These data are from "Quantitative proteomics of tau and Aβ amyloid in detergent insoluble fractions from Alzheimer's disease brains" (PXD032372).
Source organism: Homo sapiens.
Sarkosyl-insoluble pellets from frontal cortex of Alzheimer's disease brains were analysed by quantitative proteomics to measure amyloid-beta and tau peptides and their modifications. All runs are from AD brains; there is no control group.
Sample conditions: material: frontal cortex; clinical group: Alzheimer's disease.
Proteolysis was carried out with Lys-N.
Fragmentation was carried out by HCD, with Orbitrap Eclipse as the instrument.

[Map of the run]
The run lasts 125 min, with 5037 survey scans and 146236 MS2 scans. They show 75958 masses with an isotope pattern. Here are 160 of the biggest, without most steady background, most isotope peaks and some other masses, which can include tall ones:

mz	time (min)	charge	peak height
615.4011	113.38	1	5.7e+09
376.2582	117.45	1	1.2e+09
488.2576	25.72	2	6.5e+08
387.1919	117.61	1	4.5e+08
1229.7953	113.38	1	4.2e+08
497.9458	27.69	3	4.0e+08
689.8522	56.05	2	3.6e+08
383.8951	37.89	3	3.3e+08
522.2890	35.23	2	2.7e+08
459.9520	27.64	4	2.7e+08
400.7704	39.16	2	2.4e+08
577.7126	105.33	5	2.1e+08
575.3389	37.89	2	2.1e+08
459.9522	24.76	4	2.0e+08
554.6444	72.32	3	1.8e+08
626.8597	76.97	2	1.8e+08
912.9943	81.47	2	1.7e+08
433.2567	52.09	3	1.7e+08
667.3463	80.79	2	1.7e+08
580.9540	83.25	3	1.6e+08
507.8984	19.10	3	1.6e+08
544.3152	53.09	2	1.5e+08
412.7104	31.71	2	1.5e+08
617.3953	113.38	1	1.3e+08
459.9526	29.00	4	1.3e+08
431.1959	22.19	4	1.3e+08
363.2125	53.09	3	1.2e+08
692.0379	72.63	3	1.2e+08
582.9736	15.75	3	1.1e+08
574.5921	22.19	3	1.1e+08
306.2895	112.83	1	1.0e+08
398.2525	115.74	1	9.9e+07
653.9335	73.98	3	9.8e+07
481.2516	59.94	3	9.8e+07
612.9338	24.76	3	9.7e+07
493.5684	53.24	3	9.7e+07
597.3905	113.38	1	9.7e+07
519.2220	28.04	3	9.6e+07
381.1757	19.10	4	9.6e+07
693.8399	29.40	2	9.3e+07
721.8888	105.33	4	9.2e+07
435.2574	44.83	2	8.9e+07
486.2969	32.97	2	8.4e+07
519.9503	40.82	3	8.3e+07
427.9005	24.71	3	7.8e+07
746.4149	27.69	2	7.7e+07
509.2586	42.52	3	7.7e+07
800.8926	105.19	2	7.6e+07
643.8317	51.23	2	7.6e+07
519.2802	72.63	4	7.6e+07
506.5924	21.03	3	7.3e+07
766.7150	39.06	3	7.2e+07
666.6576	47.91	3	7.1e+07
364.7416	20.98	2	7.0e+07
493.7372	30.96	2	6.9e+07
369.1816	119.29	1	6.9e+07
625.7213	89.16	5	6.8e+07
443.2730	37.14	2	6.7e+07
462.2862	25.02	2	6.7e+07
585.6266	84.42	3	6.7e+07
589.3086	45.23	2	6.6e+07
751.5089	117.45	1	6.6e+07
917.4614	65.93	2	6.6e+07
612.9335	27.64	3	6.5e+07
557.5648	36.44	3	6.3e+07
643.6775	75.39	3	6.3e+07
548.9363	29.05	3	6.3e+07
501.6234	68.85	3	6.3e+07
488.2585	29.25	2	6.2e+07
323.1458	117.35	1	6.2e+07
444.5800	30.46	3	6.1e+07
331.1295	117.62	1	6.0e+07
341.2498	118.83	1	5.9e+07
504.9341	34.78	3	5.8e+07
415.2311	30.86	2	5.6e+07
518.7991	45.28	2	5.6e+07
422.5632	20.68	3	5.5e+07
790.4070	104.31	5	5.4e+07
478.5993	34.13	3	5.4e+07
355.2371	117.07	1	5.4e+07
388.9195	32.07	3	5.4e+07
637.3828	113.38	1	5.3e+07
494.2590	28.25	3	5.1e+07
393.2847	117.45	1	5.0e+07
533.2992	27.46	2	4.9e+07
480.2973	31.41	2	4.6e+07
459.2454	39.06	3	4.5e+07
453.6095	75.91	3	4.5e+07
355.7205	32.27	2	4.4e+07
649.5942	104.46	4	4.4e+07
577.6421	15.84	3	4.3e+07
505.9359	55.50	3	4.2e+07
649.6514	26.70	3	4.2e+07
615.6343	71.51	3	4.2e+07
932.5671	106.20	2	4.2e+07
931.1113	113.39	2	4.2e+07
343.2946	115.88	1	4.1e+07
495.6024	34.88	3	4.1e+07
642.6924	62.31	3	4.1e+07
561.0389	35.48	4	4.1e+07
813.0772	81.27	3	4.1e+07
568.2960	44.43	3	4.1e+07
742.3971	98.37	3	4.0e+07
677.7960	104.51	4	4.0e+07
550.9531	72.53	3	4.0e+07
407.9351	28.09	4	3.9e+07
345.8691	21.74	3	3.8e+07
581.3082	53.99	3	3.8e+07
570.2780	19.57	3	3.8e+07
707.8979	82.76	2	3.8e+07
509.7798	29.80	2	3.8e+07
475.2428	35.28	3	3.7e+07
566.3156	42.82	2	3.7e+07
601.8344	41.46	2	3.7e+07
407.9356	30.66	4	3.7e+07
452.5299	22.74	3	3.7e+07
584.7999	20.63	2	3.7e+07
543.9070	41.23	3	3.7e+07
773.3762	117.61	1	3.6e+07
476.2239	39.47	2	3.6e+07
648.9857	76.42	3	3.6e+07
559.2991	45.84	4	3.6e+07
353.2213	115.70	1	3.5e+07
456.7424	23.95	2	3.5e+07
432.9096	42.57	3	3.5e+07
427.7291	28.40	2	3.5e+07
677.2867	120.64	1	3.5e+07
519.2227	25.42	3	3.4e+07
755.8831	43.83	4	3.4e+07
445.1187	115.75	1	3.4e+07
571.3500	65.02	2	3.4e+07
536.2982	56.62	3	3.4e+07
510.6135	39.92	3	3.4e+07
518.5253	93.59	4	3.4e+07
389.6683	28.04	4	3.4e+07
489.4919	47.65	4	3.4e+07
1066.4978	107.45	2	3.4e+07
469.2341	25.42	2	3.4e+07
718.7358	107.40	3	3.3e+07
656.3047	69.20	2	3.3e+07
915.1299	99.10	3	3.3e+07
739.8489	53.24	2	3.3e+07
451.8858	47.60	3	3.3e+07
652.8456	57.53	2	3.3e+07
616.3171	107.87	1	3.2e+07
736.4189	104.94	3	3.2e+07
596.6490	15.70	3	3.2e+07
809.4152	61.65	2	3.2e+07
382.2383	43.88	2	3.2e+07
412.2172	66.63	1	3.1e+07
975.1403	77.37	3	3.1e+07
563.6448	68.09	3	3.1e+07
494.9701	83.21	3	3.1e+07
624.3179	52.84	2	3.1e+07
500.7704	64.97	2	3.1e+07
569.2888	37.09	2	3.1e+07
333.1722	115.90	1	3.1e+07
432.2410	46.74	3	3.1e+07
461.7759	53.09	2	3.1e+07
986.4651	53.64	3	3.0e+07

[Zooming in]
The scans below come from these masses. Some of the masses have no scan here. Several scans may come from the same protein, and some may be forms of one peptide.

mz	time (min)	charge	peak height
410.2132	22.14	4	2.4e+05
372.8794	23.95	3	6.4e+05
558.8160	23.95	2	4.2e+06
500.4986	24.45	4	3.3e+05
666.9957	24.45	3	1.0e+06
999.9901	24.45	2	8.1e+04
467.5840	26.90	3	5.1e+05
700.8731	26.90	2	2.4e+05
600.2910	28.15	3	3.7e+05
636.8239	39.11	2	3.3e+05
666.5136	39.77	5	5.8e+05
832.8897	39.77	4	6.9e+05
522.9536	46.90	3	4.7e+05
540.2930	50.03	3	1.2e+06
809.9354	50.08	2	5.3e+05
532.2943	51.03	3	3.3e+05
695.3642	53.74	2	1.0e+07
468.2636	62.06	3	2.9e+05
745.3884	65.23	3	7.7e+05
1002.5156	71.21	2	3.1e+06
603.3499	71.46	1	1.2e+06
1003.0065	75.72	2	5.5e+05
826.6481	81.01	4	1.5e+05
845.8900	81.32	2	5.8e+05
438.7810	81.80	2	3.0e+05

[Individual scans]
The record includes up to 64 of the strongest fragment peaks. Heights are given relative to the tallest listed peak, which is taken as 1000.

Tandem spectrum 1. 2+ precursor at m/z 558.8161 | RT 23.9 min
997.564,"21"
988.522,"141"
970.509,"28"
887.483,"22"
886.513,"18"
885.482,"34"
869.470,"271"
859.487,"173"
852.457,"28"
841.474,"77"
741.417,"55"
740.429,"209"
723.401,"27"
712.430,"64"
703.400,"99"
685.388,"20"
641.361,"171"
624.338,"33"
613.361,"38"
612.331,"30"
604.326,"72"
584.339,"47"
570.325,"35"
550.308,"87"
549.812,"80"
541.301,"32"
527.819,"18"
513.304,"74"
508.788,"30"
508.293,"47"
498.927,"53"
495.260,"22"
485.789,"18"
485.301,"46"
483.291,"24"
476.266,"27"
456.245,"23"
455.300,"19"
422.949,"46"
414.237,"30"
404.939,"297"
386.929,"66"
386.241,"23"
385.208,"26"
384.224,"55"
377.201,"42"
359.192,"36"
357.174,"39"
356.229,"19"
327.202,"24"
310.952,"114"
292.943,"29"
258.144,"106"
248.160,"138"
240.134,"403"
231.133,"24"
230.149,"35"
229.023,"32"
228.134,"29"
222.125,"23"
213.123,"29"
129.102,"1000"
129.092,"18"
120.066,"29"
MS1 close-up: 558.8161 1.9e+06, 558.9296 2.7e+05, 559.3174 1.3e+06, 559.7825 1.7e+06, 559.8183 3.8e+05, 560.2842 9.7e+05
Proposed peptide: KEGVVGAVEKT (very strong, 99%)
Annotation:
997.564,"21" <b_10>
988.522,"141" <y_10>
970.509,"28" <y_10-H2O>
887.483,"22" <unknown>
886.513,"18" <unknown>
885.482,"34" <unknown>
869.470,"271" <b_9>
859.487,"173" <y_9>
852.457,"28" <b_9-NH3>
841.474,"77" <y_9-H2O>
741.417,"55" <unknown>
740.429,"209" <b_8>
723.401,"27" <b_8-NH3>
712.430,"64" <a_8>
703.400,"99" <y_7>
685.388,"20" <y_7-H2O>
641.361,"171" <b_7>
624.338,"33" <b_7-NH3>
613.361,"38" <a_7>
612.331,"30" <unknown>
604.326,"72" <y_6>
584.339,"47" <unknown>
570.325,"35" <b_6>
550.308,"87" <prec-NH3++>
549.812,"80" <prec-H2O++>
541.301,"32" <unknown>
527.819,"18" <unknown>
513.304,"74" <b_5>
508.788,"30" <unknown>
508.293,"47" <unknown>
498.927,"53" <unknown>
495.260,"22" <unknown>
485.789,"18" <unknown>
485.301,"46" <unknown>
483.291,"24" <unknown>
476.266,"27" <y_4>
456.245,"23" <unknown>
455.300,"19" <unknown>
422.949,"46" <unknown>
414.237,"30" <b_4>
404.939,"297" <unknown>
386.929,"66" <unknown>
386.241,"23" <a_4>
385.208,"26" <internal EGVV>
384.224,"55" <unknown>
377.201,"42" <y_3>
359.192,"36" <y_3-H2O>
357.174,"39" <internal GAVE>
356.229,"19" <unknown>
327.202,"24" <internal VVGA>
310.952,"114" <unknown>
292.943,"29" <unknown>
258.144,"106" <b_2>
248.160,"138" <y_2>
240.134,"403" <b_2-H2O>
231.133,"24" <y_2-NH3>
230.149,"35" <a_2>
229.023,"32" <unknown>
228.134,"29" <internal VGA>
222.125,"23" <unknown>
213.123,"29" <unknown>
129.102,"1000" <unknown>
129.092,"18" <unknown>
120.066,"29" <y_1>

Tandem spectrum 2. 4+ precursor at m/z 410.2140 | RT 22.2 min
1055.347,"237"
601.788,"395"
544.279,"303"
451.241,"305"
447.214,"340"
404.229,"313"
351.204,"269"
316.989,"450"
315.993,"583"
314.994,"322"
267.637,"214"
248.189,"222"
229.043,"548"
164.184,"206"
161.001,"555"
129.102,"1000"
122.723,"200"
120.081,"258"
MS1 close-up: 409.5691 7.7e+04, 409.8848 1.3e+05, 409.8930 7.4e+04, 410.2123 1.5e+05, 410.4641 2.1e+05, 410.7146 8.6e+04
Proposed peptide: KGIHDADAEARVEAR (strong, 90%)
Annotation:
1055.347,"237" <unknown>
601.788,"395" <y_11++>
544.279,"303" <y_10++>
451.241,"305" <y_8++>
447.214,"340" <y_12+++>
404.229,"313" <unknown>
351.204,"269" <y_6++>
316.989,"450" <unknown>
315.993,"583" <unknown>
314.994,"322" <unknown>
267.637,"214" <b_5-NH3++>
248.189,"222" <unknown>
229.043,"548" <unknown>
164.184,"206" <unknown>
161.001,"555" <unknown>
129.102,"1000" <unknown>
122.723,"200" <unknown>
120.081,"258" <unknown>

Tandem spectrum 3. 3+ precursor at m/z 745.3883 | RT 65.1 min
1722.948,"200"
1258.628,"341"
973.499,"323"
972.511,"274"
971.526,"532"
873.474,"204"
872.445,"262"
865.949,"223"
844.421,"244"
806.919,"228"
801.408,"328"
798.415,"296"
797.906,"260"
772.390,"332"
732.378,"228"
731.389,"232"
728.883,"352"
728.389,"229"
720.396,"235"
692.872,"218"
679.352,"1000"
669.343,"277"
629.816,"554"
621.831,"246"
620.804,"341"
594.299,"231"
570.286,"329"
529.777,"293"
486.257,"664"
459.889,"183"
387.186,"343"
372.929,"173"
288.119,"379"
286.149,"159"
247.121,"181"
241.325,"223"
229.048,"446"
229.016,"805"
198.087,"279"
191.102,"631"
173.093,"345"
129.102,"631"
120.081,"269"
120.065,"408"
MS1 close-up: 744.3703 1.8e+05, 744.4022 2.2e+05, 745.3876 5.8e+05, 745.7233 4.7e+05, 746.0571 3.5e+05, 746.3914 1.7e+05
Proposed peptide: KTKEQAN[Deamidated]AVSEAVVSSVNTVAT (strong, 85%) / KTKEQ[Deamidated]ANAVSEAVVSSVNTVAT (very weak, 15%)
The site of the modification is ambiguous.
Annotation under the best match:
1722.948,"200" <unknown>
1258.628,"341" <b_12>
973.499,"323" <unknown>
972.511,"274" <unknown>
971.526,"532" <b_9>
873.474,"204" <unknown>
872.445,"262" <b_8>
865.949,"223" <unknown>
844.421,"244" <unknown>
806.919,"228" <b_16-H2O++>
801.408,"328" <b_7>
798.415,"296" <unknown>
797.906,"260" <unknown>
772.390,"332" <b_15++>
732.378,"228" <unknown>
731.389,"232" <unknown>
728.883,"352" <b_14++>
728.389,"229" <unknown>
720.396,"235" <unknown>
692.872,"218" <unknown>
679.352,"1000" <b_13++>
669.343,"277" <unknown>
629.816,"554" <b_12++>
621.831,"246" <unknown>
620.804,"341" <b_12-H2O++>
594.299,"231" <b_11++>
570.286,"329" <unknown>
529.777,"293" <b_10++>
486.257,"664" <b_9++>
459.889,"183" <unknown>
387.186,"343" <internal AVSE>
372.929,"173" <unknown>
288.119,"379" <internal SEA>
286.149,"159" <unknown>
247.121,"181" <unknown>
241.325,"223" <unknown>
229.048,"446" <unknown>
229.016,"805" <unknown>
198.087,"279" <unknown>
191.102,"631" <y_2>
173.093,"345" <y_2-H2O>
129.102,"631" <unknown>
120.081,"269" <unknown>
120.065,"408" <y_1>

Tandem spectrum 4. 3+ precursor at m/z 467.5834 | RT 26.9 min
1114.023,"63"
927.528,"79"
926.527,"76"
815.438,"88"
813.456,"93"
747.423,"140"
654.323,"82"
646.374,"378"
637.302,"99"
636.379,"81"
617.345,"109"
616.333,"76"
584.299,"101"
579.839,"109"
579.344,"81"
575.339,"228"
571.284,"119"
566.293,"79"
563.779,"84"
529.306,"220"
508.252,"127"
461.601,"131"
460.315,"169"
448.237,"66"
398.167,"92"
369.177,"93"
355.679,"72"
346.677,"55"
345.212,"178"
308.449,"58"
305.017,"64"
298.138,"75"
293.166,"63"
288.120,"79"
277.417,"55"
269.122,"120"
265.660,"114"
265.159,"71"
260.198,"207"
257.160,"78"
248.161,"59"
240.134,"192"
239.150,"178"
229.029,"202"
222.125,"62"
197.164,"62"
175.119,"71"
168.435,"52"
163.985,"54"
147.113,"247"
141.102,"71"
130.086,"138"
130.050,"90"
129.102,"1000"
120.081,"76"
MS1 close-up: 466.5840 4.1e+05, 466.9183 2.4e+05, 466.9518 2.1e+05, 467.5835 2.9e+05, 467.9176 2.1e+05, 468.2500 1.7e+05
Proposed peptide: KQPGNETADTVLK (very strong, 99%)
Annotation:
1114.023,"63" <unknown>
927.528,"79" <unknown>
926.527,"76" <unknown>
815.438,"88" <unknown>
813.456,"93" <unknown>
747.423,"140" <y_7>
654.323,"82" <b_6>
646.374,"378" <y_6>
637.302,"99" <b_6-NH3>
636.379,"81" <unknown>
617.345,"109" <unknown>
616.333,"76" <unknown>
584.299,"101" <unknown>
579.839,"109" <unknown>
579.344,"81" <unknown>
575.339,"228" <y_5>
571.284,"119" <b_11++>
566.293,"79" <unknown>
563.779,"84" <unknown>
529.306,"220" <unknown>
508.252,"127" <b_5-NH3>
461.601,"131" <unknown>
460.315,"169" <y_4>
448.237,"66" <unknown>
398.167,"92" <internal PGNE>
369.177,"93" <b_7-H2O++>
355.679,"72" <unknown>
346.677,"55" <unknown>
345.212,"178" <unknown>
308.449,"58" <unknown>
305.017,"64" <unknown>
298.138,"75" <unknown>
293.166,"63" <unknown>
288.120,"79" <internal TAD>
277.417,"55" <unknown>
269.122,"120" <internal PGN>
265.660,"114" <unknown>
265.159,"71" <unknown>
260.198,"207" <y_2>
257.160,"78" <b_2>
248.161,"59" <unknown>
240.134,"192" <b_2-NH3>
239.150,"178" <b_2-H2O>
229.029,"202" <unknown>
222.125,"62" <unknown>
197.164,"62" <unknown>
175.119,"71" <unknown>
168.435,"52" <unknown>
163.985,"54" <unknown>
147.113,"247" <y_1>
141.102,"71" <unknown>
130.086,"138" <y_1-NH3>
130.050,"90" <unknown>
129.102,"1000" <y_1-H2O>
120.081,"76" <b_2-H2O++>

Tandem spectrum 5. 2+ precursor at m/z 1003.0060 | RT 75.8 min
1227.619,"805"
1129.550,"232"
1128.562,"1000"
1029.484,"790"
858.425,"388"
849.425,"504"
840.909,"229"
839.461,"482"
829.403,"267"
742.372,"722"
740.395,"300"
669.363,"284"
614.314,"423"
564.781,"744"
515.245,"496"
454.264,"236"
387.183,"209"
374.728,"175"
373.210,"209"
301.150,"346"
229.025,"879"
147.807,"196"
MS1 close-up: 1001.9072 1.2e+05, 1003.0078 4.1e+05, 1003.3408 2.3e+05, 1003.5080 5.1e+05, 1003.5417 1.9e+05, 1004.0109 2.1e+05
Relative to scan 3, this peptide measures about 229.15 Da lighter. Moved by the same mass, divided by the ion's charge: scan 3's b_9 to 742.372 (b_7 here), b_12 to 1029.484 (b_10 here), b_12++ to 515.245 (b_10++ here), b_13++ to 564.781 (b_11++ here), b_14++ to 614.314 (b_12++ here).
Proposed peptide: KEQAN[Deamidated]AVSEAVVSSVNTVAT (weak, 60%) / KEQ[Deamidated]ANAVSEAVVSSVNTVAT (very weak, 30%)
The site of the modification is ambiguous.
Annotation under the best match:
1227.619,"805" <b_12>
1129.550,"232" <unknown>
1128.562,"1000" <b_11>
1029.484,"790" <b_10>
858.425,"388" <b_17++>
849.425,"504" <b_17-H2O++>
840.909,"229" <unknown>
839.461,"482" <unknown>
829.403,"267" <b_8>
742.372,"722" <b_7>
740.395,"300" <unknown>
669.363,"284" <unknown>
614.314,"423" <b_12++>
564.781,"744" <b_11++>
515.245,"496" <b_10++>
454.264,"236" <unknown>
387.183,"209" <unknown>
374.728,"175" <unknown>
373.210,"209" <y_4-H2O>
301.150,"346" <internal SVN>
229.025,"879" <unknown>
147.807,"196" <unknown>

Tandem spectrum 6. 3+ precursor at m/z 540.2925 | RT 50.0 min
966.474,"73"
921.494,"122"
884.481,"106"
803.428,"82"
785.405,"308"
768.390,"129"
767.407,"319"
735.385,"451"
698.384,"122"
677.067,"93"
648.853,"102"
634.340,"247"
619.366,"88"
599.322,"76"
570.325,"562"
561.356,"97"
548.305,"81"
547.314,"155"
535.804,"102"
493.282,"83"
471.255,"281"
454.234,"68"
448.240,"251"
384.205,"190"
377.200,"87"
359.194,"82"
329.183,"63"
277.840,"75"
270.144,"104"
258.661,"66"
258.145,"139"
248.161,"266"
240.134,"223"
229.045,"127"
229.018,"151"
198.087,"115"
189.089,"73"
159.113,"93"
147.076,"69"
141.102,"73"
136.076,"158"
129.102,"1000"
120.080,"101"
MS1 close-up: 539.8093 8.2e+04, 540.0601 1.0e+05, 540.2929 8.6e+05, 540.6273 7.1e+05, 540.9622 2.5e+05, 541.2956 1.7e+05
Proposed peptide: KENVVQSVTSVAEKT (very strong, 99%)
Annotation:
966.474,"73" <unknown>
921.494,"122" <y_9>
884.481,"106" <b_8>
803.428,"82" <unknown>
785.405,"308" <b_7>
768.390,"129" <b_7-NH3>
767.407,"319" <b_7-H2O>
735.385,"451" <y_7>
698.384,"122" <b_6>
677.067,"93" <unknown>
648.853,"102" <unknown>
634.340,"247" <y_6>
619.366,"88" <unknown>
599.322,"76" <unknown>
570.325,"562" <b_5>
561.356,"97" <unknown>
548.305,"81" <unknown>
547.314,"155" <y_5>
535.804,"102" <unknown>
493.282,"83" <unknown>
471.255,"281" <b_4>
454.234,"68" <b_4-NH3>
448.240,"251" <y_4>
384.205,"190" <b_7-H2O++>
377.200,"87" <y_3>
359.194,"82" <y_3-H2O>
329.183,"63" <internal AEK>
277.840,"75" <unknown>
270.144,"104" <unknown>
258.661,"66" <unknown>
258.145,"139" <b_2>
248.161,"266" <y_2>
240.134,"223" <b_2-H2O>
229.045,"127" <unknown>
229.018,"151" <unknown>
198.087,"115" <unknown>
189.089,"73" <internal TS>
159.113,"93" <unknown>
147.076,"69" <unknown>
141.102,"73" <unknown>
136.076,"158" <unknown>
129.102,"1000" <unknown>
120.080,"101" <unknown>

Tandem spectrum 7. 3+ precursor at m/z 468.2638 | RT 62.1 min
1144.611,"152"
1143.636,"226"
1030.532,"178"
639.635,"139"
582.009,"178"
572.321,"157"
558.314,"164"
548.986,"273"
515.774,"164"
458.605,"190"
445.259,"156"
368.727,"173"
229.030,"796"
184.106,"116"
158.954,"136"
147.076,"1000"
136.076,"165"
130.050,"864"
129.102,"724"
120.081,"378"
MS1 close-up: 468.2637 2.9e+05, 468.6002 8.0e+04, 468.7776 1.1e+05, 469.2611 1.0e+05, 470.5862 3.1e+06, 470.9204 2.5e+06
Proposed peptide: KLSTKDVEELIQ (strong, 90%)
Annotation:
1144.611,"152" <unknown>
1143.636,"226" <b_10>
1030.532,"178" <b_9>
639.635,"139" <unknown>
582.009,"178" <unknown>
572.321,"157" <b_10++>
558.314,"164" <unknown>
548.986,"273" <unknown>
515.774,"164" <b_9++>
458.605,"190" <unknown>
445.259,"156" <unknown>
368.727,"173" <unknown>
229.030,"796" <unknown>
184.106,"116" <unknown>
158.954,"136" <unknown>
147.076,"1000" <y_1>
136.076,"165" <unknown>
130.050,"864" <y_1-NH3>
129.102,"724" <unknown>
120.081,"378" <unknown>

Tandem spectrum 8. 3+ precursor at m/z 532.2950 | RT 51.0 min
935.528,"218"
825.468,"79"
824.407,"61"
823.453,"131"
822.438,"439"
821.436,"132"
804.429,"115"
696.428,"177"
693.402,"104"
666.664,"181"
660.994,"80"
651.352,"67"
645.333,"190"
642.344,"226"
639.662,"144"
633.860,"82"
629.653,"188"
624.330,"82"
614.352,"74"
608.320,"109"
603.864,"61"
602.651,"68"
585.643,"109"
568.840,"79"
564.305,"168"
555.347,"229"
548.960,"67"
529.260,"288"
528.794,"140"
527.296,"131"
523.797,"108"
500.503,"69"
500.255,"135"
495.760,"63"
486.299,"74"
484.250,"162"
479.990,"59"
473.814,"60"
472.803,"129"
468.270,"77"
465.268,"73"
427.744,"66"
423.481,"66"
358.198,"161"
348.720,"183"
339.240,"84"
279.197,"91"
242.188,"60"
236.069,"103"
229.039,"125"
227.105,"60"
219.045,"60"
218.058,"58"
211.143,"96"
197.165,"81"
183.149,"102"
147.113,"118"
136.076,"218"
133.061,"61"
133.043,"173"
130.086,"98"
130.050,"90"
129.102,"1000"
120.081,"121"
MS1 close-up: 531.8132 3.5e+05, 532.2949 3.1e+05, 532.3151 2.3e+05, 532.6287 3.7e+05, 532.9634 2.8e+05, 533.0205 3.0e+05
Proposed peptide: KSSPEIQEPIKPLE (strong, 90%)
Annotation:
935.528,"218" <y_8-H2O>
825.468,"79" <y_7>
824.407,"61" <unknown>
823.453,"131" <unknown>
822.438,"439" <unknown>
821.436,"132" <unknown>
804.429,"115" <unknown>
696.428,"177" <y_6>
693.402,"104" <unknown>
666.664,"181" <unknown>
660.994,"80" <unknown>
651.352,"67" <unknown>
645.333,"190" <unknown>
642.344,"226" <b_6>
639.662,"144" <unknown>
633.860,"82" <unknown>
629.653,"188" <unknown>
624.330,"82" <b_6-H2O>
614.352,"74" <a_6>
608.320,"109" <unknown>
603.864,"61" <unknown>
602.651,"68" <unknown>
585.643,"109" <unknown>
568.840,"79" <unknown>
564.305,"168" <unknown>
555.347,"229" <unknown>
548.960,"67" <unknown>
529.260,"288" <b_5>
528.794,"140" <unknown>
527.296,"131" <unknown>
523.797,"108" <unknown>
500.503,"69" <unknown>
500.255,"135" <unknown>
495.760,"63" <unknown>
486.299,"74" <y_4>
484.250,"162" <unknown>
479.990,"59" <unknown>
473.814,"60" <unknown>
472.803,"129" <unknown>
468.270,"77" <y_8-H2O++>
465.268,"73" <unknown>
427.744,"66" <unknown>
423.481,"66" <unknown>
358.198,"161" <y_3>
348.720,"183" <y_6++>
339.240,"84" <unknown>
279.197,"91" <unknown>
242.188,"60" <unknown>
236.069,"103" <unknown>
229.039,"125" <unknown>
227.105,"60" <unknown>
219.045,"60" <unknown>
218.058,"58" <unknown>
211.143,"96" <unknown>
197.165,"81" <unknown>
183.149,"102" <unknown>
147.113,"118" <unknown>
136.076,"218" <unknown>
133.061,"61" <unknown>
133.043,"173" <unknown>
130.086,"98" <unknown>
130.050,"90" <y_1-H2O>
129.102,"1000" <unknown>
120.081,"121" <unknown>

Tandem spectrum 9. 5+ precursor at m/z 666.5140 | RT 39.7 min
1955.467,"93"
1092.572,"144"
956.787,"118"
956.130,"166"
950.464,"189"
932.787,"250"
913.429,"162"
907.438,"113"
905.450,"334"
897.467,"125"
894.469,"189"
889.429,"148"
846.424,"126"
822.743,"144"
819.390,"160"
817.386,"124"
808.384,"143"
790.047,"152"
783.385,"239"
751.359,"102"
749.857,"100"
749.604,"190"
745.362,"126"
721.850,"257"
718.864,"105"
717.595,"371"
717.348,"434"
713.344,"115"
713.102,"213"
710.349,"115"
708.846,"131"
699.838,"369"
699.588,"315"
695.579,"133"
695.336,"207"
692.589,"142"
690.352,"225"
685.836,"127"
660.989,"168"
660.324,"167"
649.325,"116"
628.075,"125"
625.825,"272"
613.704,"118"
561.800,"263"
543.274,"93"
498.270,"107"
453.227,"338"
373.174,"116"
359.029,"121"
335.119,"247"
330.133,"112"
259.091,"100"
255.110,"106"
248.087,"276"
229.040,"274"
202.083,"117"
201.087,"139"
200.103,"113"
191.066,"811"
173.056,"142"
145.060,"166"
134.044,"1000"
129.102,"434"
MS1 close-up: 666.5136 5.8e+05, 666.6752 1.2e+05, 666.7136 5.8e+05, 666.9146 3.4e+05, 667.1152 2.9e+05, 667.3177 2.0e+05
Proposed peptide: KEDLRPSAPQQEGEASKEKEEVAEEAQSGGD (very strong, 99%)
Annotation:
1955.467,"93" <unknown>
1092.572,"144" <unknown>
956.787,"118" <unknown>
956.130,"166" <b_26+++>
950.464,"189" <unknown>
932.787,"250" <unknown>
913.429,"162" <unknown>
907.438,"113" <unknown>
905.450,"334" <unknown>
897.467,"125" <b_8>
894.469,"189" <unknown>
889.429,"148" <b_24+++>
846.424,"126" <b_23+++>
822.743,"144" <b_22+++>
819.390,"160" <unknown>
817.386,"124" <unknown>
808.384,"143" <unknown>
790.047,"152" <unknown>
783.385,"239" <b_14++>
751.359,"102" <unknown>
749.857,"100" <unknown>
749.604,"190" <unknown>
745.362,"126" <unknown>
721.850,"257" <unknown>
718.864,"105" <b_13++>
717.595,"371" <unknown>
717.348,"434" <unknown>
713.344,"115" <unknown>
713.102,"213" <unknown>
710.349,"115" <b_13-NH3++>
708.846,"131" <unknown>
699.838,"369" <unknown>
699.588,"315" <unknown>
695.579,"133" <unknown>
695.336,"207" <unknown>
692.589,"142" <unknown>
690.352,"225" <b_12++>
685.836,"127" <unknown>
660.989,"168" <b_18+++>
660.324,"167" <unknown>
649.325,"116" <unknown>
628.075,"125" <unknown>
625.825,"272" <b_11++>
613.704,"118" <unknown>
561.800,"263" <b_10++>
543.274,"93" <unknown>
498.270,"107" <unknown>
453.227,"338" <unknown>
373.174,"116" <b_3>
359.029,"121" <unknown>
335.119,"247" <y_4>
330.133,"112" <unknown>
259.091,"100" <unknown>
255.110,"106" <unknown>
248.087,"276" <y_3>
229.040,"274" <unknown>
202.083,"117" <internal SGG>
201.087,"139" <unknown>
200.103,"113" <unknown>
191.066,"811" <y_2>
173.056,"142" <y_2-H2O>
145.060,"166" <unknown>
134.044,"1000" <y_1>
129.102,"434" <unknown>

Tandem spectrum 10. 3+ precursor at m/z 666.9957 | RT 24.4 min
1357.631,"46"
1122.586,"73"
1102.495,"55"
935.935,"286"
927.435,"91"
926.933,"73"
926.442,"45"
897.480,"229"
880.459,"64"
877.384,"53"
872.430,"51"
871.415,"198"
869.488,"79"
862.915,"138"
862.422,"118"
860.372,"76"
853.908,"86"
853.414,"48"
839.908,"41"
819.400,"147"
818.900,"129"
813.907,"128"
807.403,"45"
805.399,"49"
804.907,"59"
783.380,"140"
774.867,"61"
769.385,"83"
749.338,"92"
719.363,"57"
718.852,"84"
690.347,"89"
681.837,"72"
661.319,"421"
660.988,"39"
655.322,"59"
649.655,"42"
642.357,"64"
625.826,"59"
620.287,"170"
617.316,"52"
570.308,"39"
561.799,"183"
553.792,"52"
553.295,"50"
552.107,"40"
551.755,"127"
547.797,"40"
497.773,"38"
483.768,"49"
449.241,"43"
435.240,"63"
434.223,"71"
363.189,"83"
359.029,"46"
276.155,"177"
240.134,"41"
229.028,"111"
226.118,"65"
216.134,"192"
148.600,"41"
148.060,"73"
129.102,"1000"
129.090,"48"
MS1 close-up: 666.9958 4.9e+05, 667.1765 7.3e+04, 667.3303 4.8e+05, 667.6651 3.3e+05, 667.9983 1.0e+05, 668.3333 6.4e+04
Against scan 9, the neutral mass is about 1329.57 Da lighter. Recurring here: scan 9's b_8, b_10++, b_11++, b_12++, b_13++ and b_14++.
Proposed peptide: KEDLRPSAPQQEGEASKE (very strong, 99%)
Annotation:
1357.631,"46" <y_13>
1122.586,"73" <b_10>
1102.495,"55" <y_10>
935.935,"286" <y_17++>
927.435,"91" <y_17-NH3++>
926.933,"73" <y_17-H2O++>
926.442,"45" <unknown>
897.480,"229" <b_8>
880.459,"64" <b_8-NH3>
877.384,"53" <y_8>
872.430,"51" <unknown>
871.415,"198" <y_16++>
869.488,"79" <unknown>
862.915,"138" <y_16-NH3++>
862.422,"118" <b_16++>
860.372,"76" <y_8-NH3>
853.908,"86" <b_16-NH3++>
853.414,"48" <b_16-H2O++>
839.908,"41" <unknown>
819.400,"147" <b_15++ M+1>
818.900,"129" <b_15++>
813.907,"128" <y_15++>
807.403,"45" <unknown>
805.399,"49" <y_15-NH3++>
804.907,"59" <y_15-H2O++>
783.380,"140" <b_14++>
774.867,"61" <b_14-NH3++>
769.385,"83" <unknown>
749.338,"92" <y_7>
719.363,"57" <unknown>
718.852,"84" <b_13++>
690.347,"89" <b_12++>
681.837,"72" <b_12-NH3++>
661.319,"421" <prec-NH3+++>
660.988,"39" <prec-H2O+++>
655.322,"59" <unknown>
649.655,"42" <unknown>
642.357,"64" <b_5>
625.826,"59" <b_11++>
620.287,"170" <y_6>
617.316,"52" <b_11-NH3++>
570.308,"39" <unknown>
561.799,"183" <b_10++>
553.792,"52" <b_10-NH3++ M+1>
553.295,"50" <b_10-NH3++>
552.107,"40" <unknown>
551.755,"127" <y_10++>
547.797,"40" <unknown>
497.773,"38" <b_9++>
483.768,"49" <unknown>
449.241,"43" <b_8++>
435.240,"63" <unknown>
434.223,"71" <y_4>
363.189,"83" <y_3>
359.029,"46" <unknown>
276.155,"177" <y_2>
240.134,"41" <b_2-H2O>
229.028,"111" <unknown>
226.118,"65" <internal PQ>
216.134,"192" <internal SK>
148.600,"41" <unknown>
148.060,"73" <y_1>
129.102,"1000" <unknown>
129.090,"48" <unknown>

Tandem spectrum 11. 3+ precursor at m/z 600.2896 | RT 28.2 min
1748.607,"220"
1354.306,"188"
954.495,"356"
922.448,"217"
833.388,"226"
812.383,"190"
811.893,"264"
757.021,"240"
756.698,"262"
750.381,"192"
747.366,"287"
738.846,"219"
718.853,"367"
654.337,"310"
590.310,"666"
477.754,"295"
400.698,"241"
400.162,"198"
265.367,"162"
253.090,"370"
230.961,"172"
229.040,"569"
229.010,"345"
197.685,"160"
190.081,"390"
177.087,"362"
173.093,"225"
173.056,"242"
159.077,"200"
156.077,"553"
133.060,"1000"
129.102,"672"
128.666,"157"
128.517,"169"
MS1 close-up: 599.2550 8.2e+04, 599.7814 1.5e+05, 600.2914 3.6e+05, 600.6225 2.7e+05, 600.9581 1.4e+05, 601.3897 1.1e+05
Proposed peptide: KED[Carbamidomethyl]LRPSAPQQEGEAS (very weak, 20%) / KE[Carbamidomethyl]DLRPSAPQQEGEAS (very weak, 15%)
The site of the modification is ambiguous.
Annotation under the best match:
1748.607,"220" <unknown>
1354.306,"188" <unknown>
954.495,"356" <b_8>
922.448,"217" <unknown>
833.388,"226" <unknown>
812.383,"190" <unknown>
811.893,"264" <b_14++>
757.021,"240" <unknown>
756.698,"262" <unknown>
750.381,"192" <unknown>
747.366,"287" <b_13++>
738.846,"219" <b_13-NH3++>
718.853,"367" <b_12++>
654.337,"310" <b_11++>
590.310,"666" <b_10++>
477.754,"295" <b_8++>
400.698,"241" <unknown>
400.162,"198" <unknown>
265.367,"162" <unknown>
253.090,"370" <unknown>
230.961,"172" <unknown>
229.040,"569" <unknown>
229.010,"345" <unknown>
197.685,"160" <unknown>
190.081,"390" <unknown>
177.087,"362" <y_2>
173.093,"225" <unknown>
173.056,"242" <unknown>
159.077,"200" <y_2-H2O>
156.077,"553" <unknown>
133.060,"1000" <unknown>
129.102,"672" <unknown>
128.666,"157" <unknown>
128.517,"169" <unknown>

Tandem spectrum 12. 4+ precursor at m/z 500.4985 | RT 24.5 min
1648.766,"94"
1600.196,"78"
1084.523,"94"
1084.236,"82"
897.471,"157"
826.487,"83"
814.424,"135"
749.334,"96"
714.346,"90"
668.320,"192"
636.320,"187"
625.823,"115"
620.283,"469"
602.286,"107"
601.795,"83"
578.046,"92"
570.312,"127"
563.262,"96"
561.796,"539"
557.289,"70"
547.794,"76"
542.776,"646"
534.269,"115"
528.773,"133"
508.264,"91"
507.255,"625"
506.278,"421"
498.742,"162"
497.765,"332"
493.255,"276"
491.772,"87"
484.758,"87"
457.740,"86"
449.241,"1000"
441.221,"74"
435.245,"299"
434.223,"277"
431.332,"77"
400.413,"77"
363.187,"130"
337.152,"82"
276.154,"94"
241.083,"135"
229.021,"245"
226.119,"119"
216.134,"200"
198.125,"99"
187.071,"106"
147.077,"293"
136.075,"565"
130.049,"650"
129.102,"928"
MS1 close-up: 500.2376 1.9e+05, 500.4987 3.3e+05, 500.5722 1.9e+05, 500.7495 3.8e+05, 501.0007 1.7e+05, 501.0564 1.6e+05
The same neutral mass as scan 10, at another charge and at about the same time. The peaks in common include that scan's b_9++, b_10++, b_11++, y_2, y_3, y_4, y_6 and y_7.
Proposed peptide: KEDLRPSAPQQEGEASKE (very strong, 99%)
Annotation:
1648.766,"94" <unknown>
1600.196,"78" <unknown>
1084.523,"94" <unknown>
1084.236,"82" <unknown>
897.471,"157" <b_8>
826.487,"83" <unknown>
814.424,"135" <unknown>
749.334,"96" <y_7>
714.346,"90" <unknown>
668.320,"192" <unknown>
636.320,"187" <unknown>
625.823,"115" <b_11++>
620.283,"469" <y_6>
602.286,"107" <y_6-H2O>
601.795,"83" <unknown>
578.046,"92" <unknown>
570.312,"127" <unknown>
563.262,"96" <y_5>
561.796,"539" <b_10++>
557.289,"70" <unknown>
547.794,"76" <unknown>
542.776,"646" <unknown>
534.269,"115" <unknown>
528.773,"133" <unknown>
508.264,"91" <unknown>
507.255,"625" <unknown>
506.278,"421" <unknown>
498.742,"162" <unknown>
497.765,"332" <b_9++>
493.255,"276" <unknown>
491.772,"87" <unknown>
484.758,"87" <unknown>
457.740,"86" <unknown>
449.241,"1000" <b_8++>
441.221,"74" <unknown>
435.245,"299" <unknown>
434.223,"277" <y_4>
431.332,"77" <unknown>
400.413,"77" <unknown>
363.187,"130" <y_3>
337.152,"82" <unknown>
276.154,"94" <y_2>
241.083,"135" <unknown>
229.021,"245" <unknown>
226.119,"119" <unknown>
216.134,"200" <unknown>
198.125,"99" <unknown>
187.071,"106" <unknown>
147.077,"293" <unknown>
136.075,"565" <unknown>
130.049,"650" <y_1-H2O>
129.102,"928" <unknown>

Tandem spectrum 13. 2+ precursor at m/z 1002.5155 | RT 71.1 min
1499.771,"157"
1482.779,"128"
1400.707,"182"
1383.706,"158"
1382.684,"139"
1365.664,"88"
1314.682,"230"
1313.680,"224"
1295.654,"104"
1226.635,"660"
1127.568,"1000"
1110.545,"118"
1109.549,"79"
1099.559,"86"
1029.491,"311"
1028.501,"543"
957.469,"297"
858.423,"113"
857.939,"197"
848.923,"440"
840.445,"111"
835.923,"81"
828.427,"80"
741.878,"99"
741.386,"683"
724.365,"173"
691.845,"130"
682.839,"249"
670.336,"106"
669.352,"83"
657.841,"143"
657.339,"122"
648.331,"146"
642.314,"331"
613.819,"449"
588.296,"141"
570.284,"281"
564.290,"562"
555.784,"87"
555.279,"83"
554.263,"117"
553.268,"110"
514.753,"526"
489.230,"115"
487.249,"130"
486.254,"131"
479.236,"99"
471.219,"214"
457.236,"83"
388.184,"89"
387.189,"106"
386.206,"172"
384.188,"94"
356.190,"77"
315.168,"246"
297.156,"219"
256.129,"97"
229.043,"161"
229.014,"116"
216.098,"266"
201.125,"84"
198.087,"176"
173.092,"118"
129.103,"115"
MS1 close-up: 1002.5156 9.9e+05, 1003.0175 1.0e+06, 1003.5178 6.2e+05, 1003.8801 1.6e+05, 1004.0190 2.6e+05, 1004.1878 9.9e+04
Compared with scan 3, this peptide measures about 230.13 Da lighter. Moved by the same mass, divided by the ion's charge: scan 3's b_8 to 642.314 (b_6 here), b_9 to 741.386 (b_7 here), b_12 to 1028.501 (b_10 here), b_12++ to 514.753 (b_10++ here), b_13++ to 564.290 (b_11++ here).
Proposed peptide: KEQANAVSEAVVSSVNTVAT (very strong, 99%)
Annotation:
1499.771,"157" <b_15>
1482.779,"128" <unknown>
1400.707,"182" <b_14>
1383.706,"158" <unknown>
1382.684,"139" <b_14-H2O>
1365.664,"88" <unknown>
1314.682,"230" <b_13 M+1>
1313.680,"224" <b_13>
1295.654,"104" <b_13-H2O>
1226.635,"660" <b_12>
1127.568,"1000" <b_11>
1110.545,"118" <b_11-NH3>
1109.549,"79" <b_11-H2O>
1099.559,"86" <unknown>
1029.491,"311" <unknown>
1028.501,"543" <b_10>
957.469,"297" <b_9>
858.423,"113" <unknown>
857.939,"197" <b_17++>
848.923,"440" <b_17-H2O++>
840.445,"111" <unknown>
835.923,"81" <unknown>
828.427,"80" <b_8>
741.878,"99" <b_15-NH3++>
741.386,"683" <b_7>
724.365,"173" <b_7-NH3>
691.845,"130" <b_14-H2O++>
682.839,"249" <unknown>
670.336,"106" <unknown>
669.352,"83" <unknown>
657.841,"143" <b_13++ M+1>
657.339,"122" <b_13++>
648.331,"146" <b_13-H2O++>
642.314,"331" <b_6>
613.819,"449" <b_12++>
588.296,"141" <unknown>
570.284,"281" <unknown>
564.290,"562" <b_11++>
555.784,"87" <b_11-NH3++>
555.279,"83" <b_11-H2O++>
554.263,"117" <b_5-NH3>
553.268,"110" <b_5-H2O>
514.753,"526" <b_10++>
489.230,"115" <unknown>
487.249,"130" <y_5-H2O>
486.254,"131" <unknown>
479.236,"99" <unknown>
471.219,"214" <unknown>
457.236,"83" <b_4>
388.184,"89" <internal SSVN>
387.189,"106" <internal AVSE>
386.206,"172" <b_3>
384.188,"94" <unknown>
356.190,"77" <internal ANAV>
315.168,"246" <internal VNT>
297.156,"219" <internal VNT-H2O>
256.129,"97" <unknown>
229.043,"161" <unknown>
229.014,"116" <unknown>
216.098,"266" <internal NT>
201.125,"84" <internal TV>
198.087,"176" <internal NT-H2O>
173.092,"118" <y_2-H2O>
129.103,"115" <unknown>

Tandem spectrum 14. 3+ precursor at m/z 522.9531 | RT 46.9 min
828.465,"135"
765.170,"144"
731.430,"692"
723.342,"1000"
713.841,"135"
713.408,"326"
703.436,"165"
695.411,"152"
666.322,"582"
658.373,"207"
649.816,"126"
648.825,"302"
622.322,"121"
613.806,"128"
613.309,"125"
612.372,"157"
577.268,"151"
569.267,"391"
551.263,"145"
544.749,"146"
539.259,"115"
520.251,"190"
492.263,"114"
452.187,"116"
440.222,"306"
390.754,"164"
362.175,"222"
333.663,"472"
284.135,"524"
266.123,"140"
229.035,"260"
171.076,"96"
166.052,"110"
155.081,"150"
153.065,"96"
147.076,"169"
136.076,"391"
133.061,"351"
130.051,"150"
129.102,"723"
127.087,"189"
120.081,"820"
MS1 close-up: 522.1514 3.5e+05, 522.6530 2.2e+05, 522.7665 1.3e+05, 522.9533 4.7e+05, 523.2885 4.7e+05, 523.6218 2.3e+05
Proposed peptide: KILSTSTIGPEGVHQ (very strong, 99%)
Annotation:
828.465,"135" <unknown>
765.170,"144" <unknown>
731.430,"692" <b_7>
723.342,"1000" <y_7>
713.841,"135" <unknown>
713.408,"326" <unknown>
703.436,"165" <a_7>
695.411,"152" <unknown>
666.322,"582" <y_6>
658.373,"207" <unknown>
649.816,"126" <unknown>
648.825,"302" <unknown>
622.322,"121" <unknown>
613.806,"128" <unknown>
613.309,"125" <unknown>
612.372,"157" <b_6-H2O>
577.268,"151" <unknown>
569.267,"391" <y_5>
551.263,"145" <unknown>
544.749,"146" <unknown>
539.259,"115" <unknown>
520.251,"190" <internal PEGVH>
492.263,"114" <unknown>
452.187,"116" <unknown>
440.222,"306" <y_4>
390.754,"164" <unknown>
362.175,"222" <y_7++>
333.663,"472" <y_6++>
284.135,"524" <y_2>
266.123,"140" <y_2-H2O>
229.035,"260" <unknown>
171.076,"96" <unknown>
166.052,"110" <unknown>
155.081,"150" <internal GP>
153.065,"96" <unknown>
147.076,"169" <y_1>
136.076,"391" <unknown>
133.061,"351" <unknown>
130.051,"150" <y_1-NH3>
129.102,"723" <unknown>
127.087,"189" <internal GP-CO>
120.081,"820" <unknown>

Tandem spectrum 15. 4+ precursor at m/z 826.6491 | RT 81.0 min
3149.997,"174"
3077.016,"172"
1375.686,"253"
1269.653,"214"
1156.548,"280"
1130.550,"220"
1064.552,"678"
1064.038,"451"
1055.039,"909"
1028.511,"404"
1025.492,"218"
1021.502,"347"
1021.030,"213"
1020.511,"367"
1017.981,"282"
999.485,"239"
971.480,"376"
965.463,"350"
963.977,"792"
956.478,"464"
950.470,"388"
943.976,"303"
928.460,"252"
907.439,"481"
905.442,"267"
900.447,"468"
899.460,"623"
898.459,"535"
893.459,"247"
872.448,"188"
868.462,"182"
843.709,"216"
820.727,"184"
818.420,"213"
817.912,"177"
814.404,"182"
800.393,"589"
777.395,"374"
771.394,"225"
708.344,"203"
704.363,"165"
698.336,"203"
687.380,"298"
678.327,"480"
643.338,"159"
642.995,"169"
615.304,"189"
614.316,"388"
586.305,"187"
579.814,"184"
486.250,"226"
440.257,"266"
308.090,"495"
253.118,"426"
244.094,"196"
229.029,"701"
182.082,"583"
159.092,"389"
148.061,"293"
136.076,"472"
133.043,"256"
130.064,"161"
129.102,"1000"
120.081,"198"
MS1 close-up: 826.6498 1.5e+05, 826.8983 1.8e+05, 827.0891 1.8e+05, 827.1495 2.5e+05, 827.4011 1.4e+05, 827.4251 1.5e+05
Proposed peptide: KELDQWVEQLNEC[Carbamidomethyl]KQLNENQVRTLC[Carbamidomethyl]E (very strong, 99%)
Annotation:
3149.997,"174" <unknown>
3077.016,"172" <unknown>
1375.686,"253" <y_11>
1269.653,"214" <b_10>
1156.548,"280" <b_9>
1130.550,"220" <unknown>
1064.552,"678" <unknown>
1064.038,"451" <unknown>
1055.039,"909" <unknown>
1028.511,"404" <b_8>
1025.492,"218" <unknown>
1021.502,"347" <b_16++>
1021.030,"213" <unknown>
1020.511,"367" <unknown>
1017.981,"282" <y_16++>
999.485,"239" <b_24+++>
971.480,"376" <unknown>
965.463,"350" <unknown>
963.977,"792" <unknown>
956.478,"464" <unknown>
950.470,"388" <unknown>
943.976,"303" <unknown>
928.460,"252" <unknown>
907.439,"481" <unknown>
905.442,"267" <y_7>
900.447,"468" <unknown>
899.460,"623" <b_7>
898.459,"535" <unknown>
893.459,"247" <unknown>
872.448,"188" <unknown>
868.462,"182" <unknown>
843.709,"216" <unknown>
820.727,"184" <unknown>
818.420,"213" <unknown>
817.912,"177" <unknown>
814.404,"182" <unknown>
800.393,"589" <b_6>
777.395,"374" <y_6>
771.394,"225" <unknown>
708.344,"203" <unknown>
704.363,"165" <unknown>
698.336,"203" <unknown>
687.380,"298" <unknown>
678.327,"480" <y_5>
643.338,"159" <unknown>
642.995,"169" <unknown>
615.304,"189" <unknown>
614.316,"388" <b_5>
586.305,"187" <unknown>
579.814,"184" <unknown>
486.250,"226" <b_4>
440.257,"266" <unknown>
308.090,"495" <y_2>
253.118,"426" <unknown>
244.094,"196" <unknown>
229.029,"701" <unknown>
182.082,"583" <unknown>
159.092,"389" <imm(W)>
148.061,"293" <y_1>
136.076,"472" <unknown>
133.043,"256" <imm(C(cam))>
130.064,"161" <unknown>
129.102,"1000" <unknown>
120.081,"198" <unknown>

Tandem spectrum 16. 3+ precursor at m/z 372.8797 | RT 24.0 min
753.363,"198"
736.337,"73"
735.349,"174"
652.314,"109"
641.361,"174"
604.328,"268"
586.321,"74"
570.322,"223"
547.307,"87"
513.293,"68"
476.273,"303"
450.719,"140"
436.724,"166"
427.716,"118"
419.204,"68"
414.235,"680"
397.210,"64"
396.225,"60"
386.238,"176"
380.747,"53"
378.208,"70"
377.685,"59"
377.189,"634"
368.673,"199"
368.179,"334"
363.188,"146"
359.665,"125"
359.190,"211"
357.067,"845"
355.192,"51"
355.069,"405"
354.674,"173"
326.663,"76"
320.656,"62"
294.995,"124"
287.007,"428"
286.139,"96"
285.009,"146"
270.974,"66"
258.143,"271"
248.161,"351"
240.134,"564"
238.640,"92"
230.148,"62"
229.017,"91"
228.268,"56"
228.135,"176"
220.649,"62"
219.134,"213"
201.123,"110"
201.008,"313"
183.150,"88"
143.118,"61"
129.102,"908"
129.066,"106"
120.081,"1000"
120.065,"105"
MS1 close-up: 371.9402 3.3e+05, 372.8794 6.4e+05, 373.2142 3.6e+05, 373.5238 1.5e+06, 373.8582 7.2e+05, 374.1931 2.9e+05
The same neutral mass as scan 1, in a different charge state and at about the same time. Shared peaks include scan 1's b_2, b_4, b_6, b_7, y_1, y_2, y_4 and y_6.
Proposed peptide: KEGVVGAVEKT (very strong, 99%)
Annotation:
753.363,"198" <unknown>
736.337,"73" <unknown>
735.349,"174" <unknown>
652.314,"109" <unknown>
641.361,"174" <b_7>
604.328,"268" <y_6>
586.321,"74" <y_6-H2O>
570.322,"223" <b_6>
547.307,"87" <y_5>
513.293,"68" <unknown>
476.273,"303" <y_4>
450.719,"140" <unknown>
436.724,"166" <unknown>
427.716,"118" <unknown>
419.204,"68" <unknown>
414.235,"680" <b_4>
397.210,"64" <b_4-NH3>
396.225,"60" <b_4-H2O>
386.238,"176" <a_4>
380.747,"53" <unknown>
378.208,"70" <unknown>
377.685,"59" <unknown>
377.189,"634" <unknown>
368.673,"199" <unknown>
368.179,"334" <unknown>
363.188,"146" <unknown>
359.665,"125" <unknown>
359.190,"211" <y_3-H2O>
357.067,"845" <unknown>
355.192,"51" <unknown>
355.069,"405" <unknown>
354.674,"173" <unknown>
326.663,"76" <unknown>
320.656,"62" <unknown>
294.995,"124" <unknown>
287.007,"428" <unknown>
286.139,"96" <internal EGV>
285.009,"146" <unknown>
270.974,"66" <unknown>
258.143,"271" <b_2>
248.161,"351" <y_2>
240.134,"564" <b_2-H2O>
238.640,"92" <y_4++>
230.148,"62" <a_2>
229.017,"91" <unknown>
228.268,"56" <unknown>
228.135,"176" <internal VGA>
220.649,"62" <unknown>
219.134,"213" <unknown>
201.123,"110" <unknown>
201.008,"313" <unknown>
183.150,"88" <unknown>
143.118,"61" <unknown>
129.102,"908" <unknown>
129.066,"106" <unknown>
120.081,"1000" <unknown>
120.065,"105" <y_1>

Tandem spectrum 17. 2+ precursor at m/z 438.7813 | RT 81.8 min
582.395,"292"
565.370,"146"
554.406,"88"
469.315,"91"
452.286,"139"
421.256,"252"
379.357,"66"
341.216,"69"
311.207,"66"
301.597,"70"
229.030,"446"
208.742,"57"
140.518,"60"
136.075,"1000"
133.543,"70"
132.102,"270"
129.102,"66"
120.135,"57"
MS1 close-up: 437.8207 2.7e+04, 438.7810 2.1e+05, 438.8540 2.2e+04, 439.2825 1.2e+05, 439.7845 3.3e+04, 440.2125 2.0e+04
Proposed peptide: KLLNLYI (moderate, 80%)
Annotation:
582.395,"292" <b_5>
565.370,"146" <b_5-NH3>
554.406,"88" <a_5>
469.315,"91" <b_4>
452.286,"139" <b_4-NH3>
421.256,"252" <unknown>
379.357,"66" <unknown>
341.216,"69" <internal LLN>
311.207,"66" <unknown>
301.597,"70" <unknown>
229.030,"446" <unknown>
208.742,"57" <unknown>
140.518,"60" <unknown>
136.075,"1000" <imm(Y)>
133.543,"70" <unknown>
132.102,"270" <y_1>
129.102,"66" <unknown>
120.135,"57" <unknown>

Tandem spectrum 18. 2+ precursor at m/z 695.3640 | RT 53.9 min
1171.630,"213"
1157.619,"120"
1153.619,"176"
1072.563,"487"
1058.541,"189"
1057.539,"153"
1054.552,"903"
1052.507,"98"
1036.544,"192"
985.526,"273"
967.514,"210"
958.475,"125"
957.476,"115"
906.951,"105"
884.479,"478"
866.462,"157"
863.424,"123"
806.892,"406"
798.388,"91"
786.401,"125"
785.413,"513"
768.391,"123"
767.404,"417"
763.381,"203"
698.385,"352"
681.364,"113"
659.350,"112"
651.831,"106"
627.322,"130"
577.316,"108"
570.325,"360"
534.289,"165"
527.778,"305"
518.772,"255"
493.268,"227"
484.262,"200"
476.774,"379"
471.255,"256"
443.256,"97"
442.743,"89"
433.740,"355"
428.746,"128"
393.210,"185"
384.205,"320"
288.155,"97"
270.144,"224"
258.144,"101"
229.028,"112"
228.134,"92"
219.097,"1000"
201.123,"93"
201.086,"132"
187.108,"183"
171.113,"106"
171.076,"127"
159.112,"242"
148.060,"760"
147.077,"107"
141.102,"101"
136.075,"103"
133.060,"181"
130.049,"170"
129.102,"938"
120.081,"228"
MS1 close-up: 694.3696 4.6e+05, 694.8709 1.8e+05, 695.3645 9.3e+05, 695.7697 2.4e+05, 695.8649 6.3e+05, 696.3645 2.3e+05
Compared with scan 6, the neutral mass is about 229.14 Da lighter. The peaks in common include scan 6's b_2, b_4, b_5, b_6, b_7 and b_8. Shifted by that mass: that scan's y_3 to 148.060 (y_1 here), y_4 to 219.097 (y_2 here).
Proposed peptide: KENVVQSVTSVAE (very strong, 99%)
Annotation:
1171.630,"213" <b_11>
1157.619,"120" <unknown>
1153.619,"176" <b_11-H2O>
1072.563,"487" <b_10>
1058.541,"189" <unknown>
1057.539,"153" <unknown>
1054.552,"903" <b_10-H2O>
1052.507,"98" <unknown>
1036.544,"192" <unknown>
985.526,"273" <b_9>
967.514,"210" <b_9-H2O>
958.475,"125" <unknown>
957.476,"115" <unknown>
906.951,"105" <unknown>
884.479,"478" <b_8>
866.462,"157" <unknown>
863.424,"123" <unknown>
806.892,"406" <unknown>
798.388,"91" <unknown>
786.401,"125" <unknown>
785.413,"513" <b_7>
768.391,"123" <b_7-NH3>
767.404,"417" <b_7-H2O>
763.381,"203" <unknown>
698.385,"352" <b_6>
681.364,"113" <unknown>
659.350,"112" <unknown>
651.831,"106" <unknown>
627.322,"130" <unknown>
577.316,"108" <b_11-H2O++>
570.325,"360" <b_5>
534.289,"165" <unknown>
527.778,"305" <b_10-H2O++>
518.772,"255" <unknown>
493.268,"227" <b_9++>
484.262,"200" <b_9-H2O++>
476.774,"379" <unknown>
471.255,"256" <b_4>
443.256,"97" <unknown>
442.743,"89" <b_8++>
433.740,"355" <b_8-H2O++>
428.746,"128" <unknown>
393.210,"185" <b_7++>
384.205,"320" <b_7-H2O++>
288.155,"97" <internal SVT>
270.144,"224" <internal SVT-H2O>
258.144,"101" <b_2>
229.028,"112" <unknown>
228.134,"92" <internal VQ>
219.097,"1000" <y_2>
201.123,"93" <internal VT>
201.086,"132" <y_2-H2O>
187.108,"183" <internal SV>
171.113,"106" <internal VA>
171.076,"127" <unknown>
159.112,"242" <internal SV-CO>
148.060,"760" <y_1>
147.077,"107" <unknown>
141.102,"101" <unknown>
136.075,"103" <unknown>
133.060,"181" <unknown>
130.049,"170" <y_1-H2O>
129.102,"938" <unknown>
120.081,"228" <unknown>

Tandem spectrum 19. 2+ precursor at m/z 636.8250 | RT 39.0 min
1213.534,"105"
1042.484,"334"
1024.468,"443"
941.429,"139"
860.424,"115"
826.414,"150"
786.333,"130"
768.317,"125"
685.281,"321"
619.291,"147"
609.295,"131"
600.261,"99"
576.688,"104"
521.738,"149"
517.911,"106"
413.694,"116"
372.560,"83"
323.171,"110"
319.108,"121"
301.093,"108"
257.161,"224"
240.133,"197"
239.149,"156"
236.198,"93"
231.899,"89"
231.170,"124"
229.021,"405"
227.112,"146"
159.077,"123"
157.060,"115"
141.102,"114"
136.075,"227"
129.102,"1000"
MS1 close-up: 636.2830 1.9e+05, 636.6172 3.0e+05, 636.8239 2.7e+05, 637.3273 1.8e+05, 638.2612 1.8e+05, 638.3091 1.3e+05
Proposed peptide: KQPGNETADTVL (strong, 90%)
Annotation:
1213.534,"105" <unknown>
1042.484,"334" <b_10>
1024.468,"443" <b_10-H2O>
941.429,"139" <b_9>
860.424,"115" <unknown>
826.414,"150" <b_8>
786.333,"130" <unknown>
768.317,"125" <unknown>
685.281,"321" <unknown>
619.291,"147" <unknown>
609.295,"131" <unknown>
600.261,"99" <unknown>
576.688,"104" <unknown>
521.738,"149" <b_10++>
517.911,"106" <unknown>
413.694,"116" <unknown>
372.560,"83" <unknown>
323.171,"110" <unknown>
319.108,"121" <unknown>
301.093,"108" <unknown>
257.161,"224" <b_2>
240.133,"197" <b_2-NH3>
239.149,"156" <b_2-H2O>
236.198,"93" <unknown>
231.899,"89" <unknown>
231.170,"124" <y_2>
229.021,"405" <unknown>
227.112,"146" <unknown>
159.077,"123" <unknown>
157.060,"115" <unknown>
141.102,"114" <unknown>
136.075,"227" <unknown>
129.102,"1000" <unknown>

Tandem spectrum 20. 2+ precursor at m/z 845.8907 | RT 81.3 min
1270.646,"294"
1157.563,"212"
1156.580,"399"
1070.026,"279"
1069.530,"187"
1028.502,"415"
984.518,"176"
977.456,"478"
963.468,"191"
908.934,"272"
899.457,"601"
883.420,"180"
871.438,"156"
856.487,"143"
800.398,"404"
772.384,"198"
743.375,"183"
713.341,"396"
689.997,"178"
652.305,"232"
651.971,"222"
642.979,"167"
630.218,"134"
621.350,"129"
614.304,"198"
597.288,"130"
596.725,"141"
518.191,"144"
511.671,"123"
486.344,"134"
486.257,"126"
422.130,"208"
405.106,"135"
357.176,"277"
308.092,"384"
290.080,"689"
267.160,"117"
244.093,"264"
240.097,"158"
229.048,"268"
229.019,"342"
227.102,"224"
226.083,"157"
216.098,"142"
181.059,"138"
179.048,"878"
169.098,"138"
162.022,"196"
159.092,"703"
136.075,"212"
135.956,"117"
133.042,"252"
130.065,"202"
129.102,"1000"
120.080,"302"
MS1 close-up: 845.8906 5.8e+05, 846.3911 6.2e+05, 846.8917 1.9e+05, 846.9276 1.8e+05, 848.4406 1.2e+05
Relative to scan 15, this peptide measures about 1612.80 Da lighter. The peaks in common include that scan's b_4, b_5, b_6, b_7 and b_8.
Proposed peptide: KELDQWVEQLNEC[Carbamidomethyl] (very strong, 99%)
Annotation:
1270.646,"294" <unknown>
1157.563,"212" <unknown>
1156.580,"399" <b_9>
1070.026,"279" <unknown>
1069.530,"187" <unknown>
1028.502,"415" <b_8>
984.518,"176" <unknown>
977.456,"478" <unknown>
963.468,"191" <unknown>
908.934,"272" <unknown>
899.457,"601" <b_7>
883.420,"180" <unknown>
871.438,"156" <unknown>
856.487,"143" <unknown>
800.398,"404" <b_6>
772.384,"198" <unknown>
743.375,"183" <unknown>
713.341,"396" <unknown>
689.997,"178" <unknown>
652.305,"232" <unknown>
651.971,"222" <unknown>
642.979,"167" <unknown>
630.218,"134" <unknown>
621.350,"129" <unknown>
614.304,"198" <b_5>
597.288,"130" <b_5-NH3>
596.725,"141" <unknown>
518.191,"144" <y_4-NH3>
511.671,"123" <unknown>
486.344,"134" <unknown>
486.257,"126" <b_4>
422.130,"208" <y_3>
405.106,"135" <y_3-NH3>
357.176,"277" <internal LDQ>
308.092,"384" <y_2>
290.080,"689" <y_2-H2O>
267.160,"117" <unknown>
244.093,"264" <unknown>
240.097,"158" <unknown>
229.048,"268" <unknown>
229.019,"342" <unknown>
227.102,"224" <unknown>
226.083,"157" <unknown>
216.098,"142" <unknown>
181.059,"138" <unknown>
179.048,"878" <y_1>
169.098,"138" <unknown>
162.022,"196" <unknown>
159.092,"703" <imm(W)>
136.075,"212" <unknown>
135.956,"117" <unknown>
133.042,"252" <imm(C(cam))>
130.065,"202" <unknown>
129.102,"1000" <unknown>
120.080,"302" <unknown>

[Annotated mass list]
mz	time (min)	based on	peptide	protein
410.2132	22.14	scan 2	KGIHDADAEARVEAR	CLASP2
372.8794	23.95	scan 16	KEGVVGAVEKT	SNCG
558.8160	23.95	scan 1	KEGVVGAVEKT	SNCG
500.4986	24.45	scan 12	KEDLRPSAPQQEGEASKE	SNCG
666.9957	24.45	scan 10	KEDLRPSAPQQEGEASKE	SNCG
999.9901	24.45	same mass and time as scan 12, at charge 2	KEDLRPSAPQQEGEASKE	SNCG
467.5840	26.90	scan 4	KQPGNETADTVLK	VBP1
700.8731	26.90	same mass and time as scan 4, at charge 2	KQPGNETADTVLK	VBP1
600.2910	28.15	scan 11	KED[Carbamidomethyl]LRPSAPQQEGEAS (only a guess)	SNCG, if the peptide is right
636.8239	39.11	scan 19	KQPGNETADTVL	VBP1
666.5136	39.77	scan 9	KEDLRPSAPQQEGEASKEKEEVAEEAQSGGD	SNCG
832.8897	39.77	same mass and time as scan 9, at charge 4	KEDLRPSAPQQEGEASKEKEEVAEEAQSGGD	SNCG
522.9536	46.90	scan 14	KILSTSTIGPEGVHQ	PALM2AKAP2 (or a close relative)
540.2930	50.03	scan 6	KENVVQSVTSVAEKT	SNCG
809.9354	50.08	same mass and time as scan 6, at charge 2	KENVVQSVTSVAEKT	SNCG
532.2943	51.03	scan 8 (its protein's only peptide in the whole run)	KSSPEIQEPIKPLE	RELCH (rests on one peptide)
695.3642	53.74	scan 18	KENVVQSVTSVAE	SNCG
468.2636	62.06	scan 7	KLSTKDVEELIQ	PALM2AKAP2 (or a close relative)
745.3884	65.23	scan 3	KTKEQAN[Deamidated]AVSEAVVSSVNTVAT (site uncertain)	SNCG
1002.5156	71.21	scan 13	KEQANAVSEAVVSSVNTVAT	SNCG
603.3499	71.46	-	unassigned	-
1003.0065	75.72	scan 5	KEQAN[Deamidated]AVSEAVVSSVNTVAT (site uncertain)	SNCG
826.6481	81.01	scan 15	KELDQWVEQLNEC[Carbamidomethyl]KQLNENQVRTLC[Carbamidomethyl]E	PPP2CB
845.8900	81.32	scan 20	KELDQWVEQLNEC[Carbamidomethyl]	PPP2CB
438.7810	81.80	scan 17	KLLNLYI (uncertain)	CLASP2 (or a close relative), if the peptide is right

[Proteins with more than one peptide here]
- Scans 1, 3, 5, 6, 9, 10, 12, 13, 16 and 18: 7 peptides of Gamma-synuclein (SNCG, O76070). These scans cover residues 12-22, 45-79 and 97-127 of its 127 residues. Scan 11 may belong here too.
- Scans 4 and 19: 2 peptides of Prefoldin subunit 3 (VBP1, P61758). These scans cover residues 39-51 of its 197 residues.
- Scans 7 and 14: 2 peptides of Isoform 6 of PALM2-AKAP2 fusion protein (PALM2AKAP2, Q9Y2D5-8). These scans cover residues 184-198 and 227-238 of its 411 residues. Each could also come from a close relative.
- Scans 15 and 20: 2 peptides of Serine/threonine-protein phosphatase 2A catalytic subunit beta isoform (PPP2CB, P62714). These scans cover residues 8-33 of its 309 residues.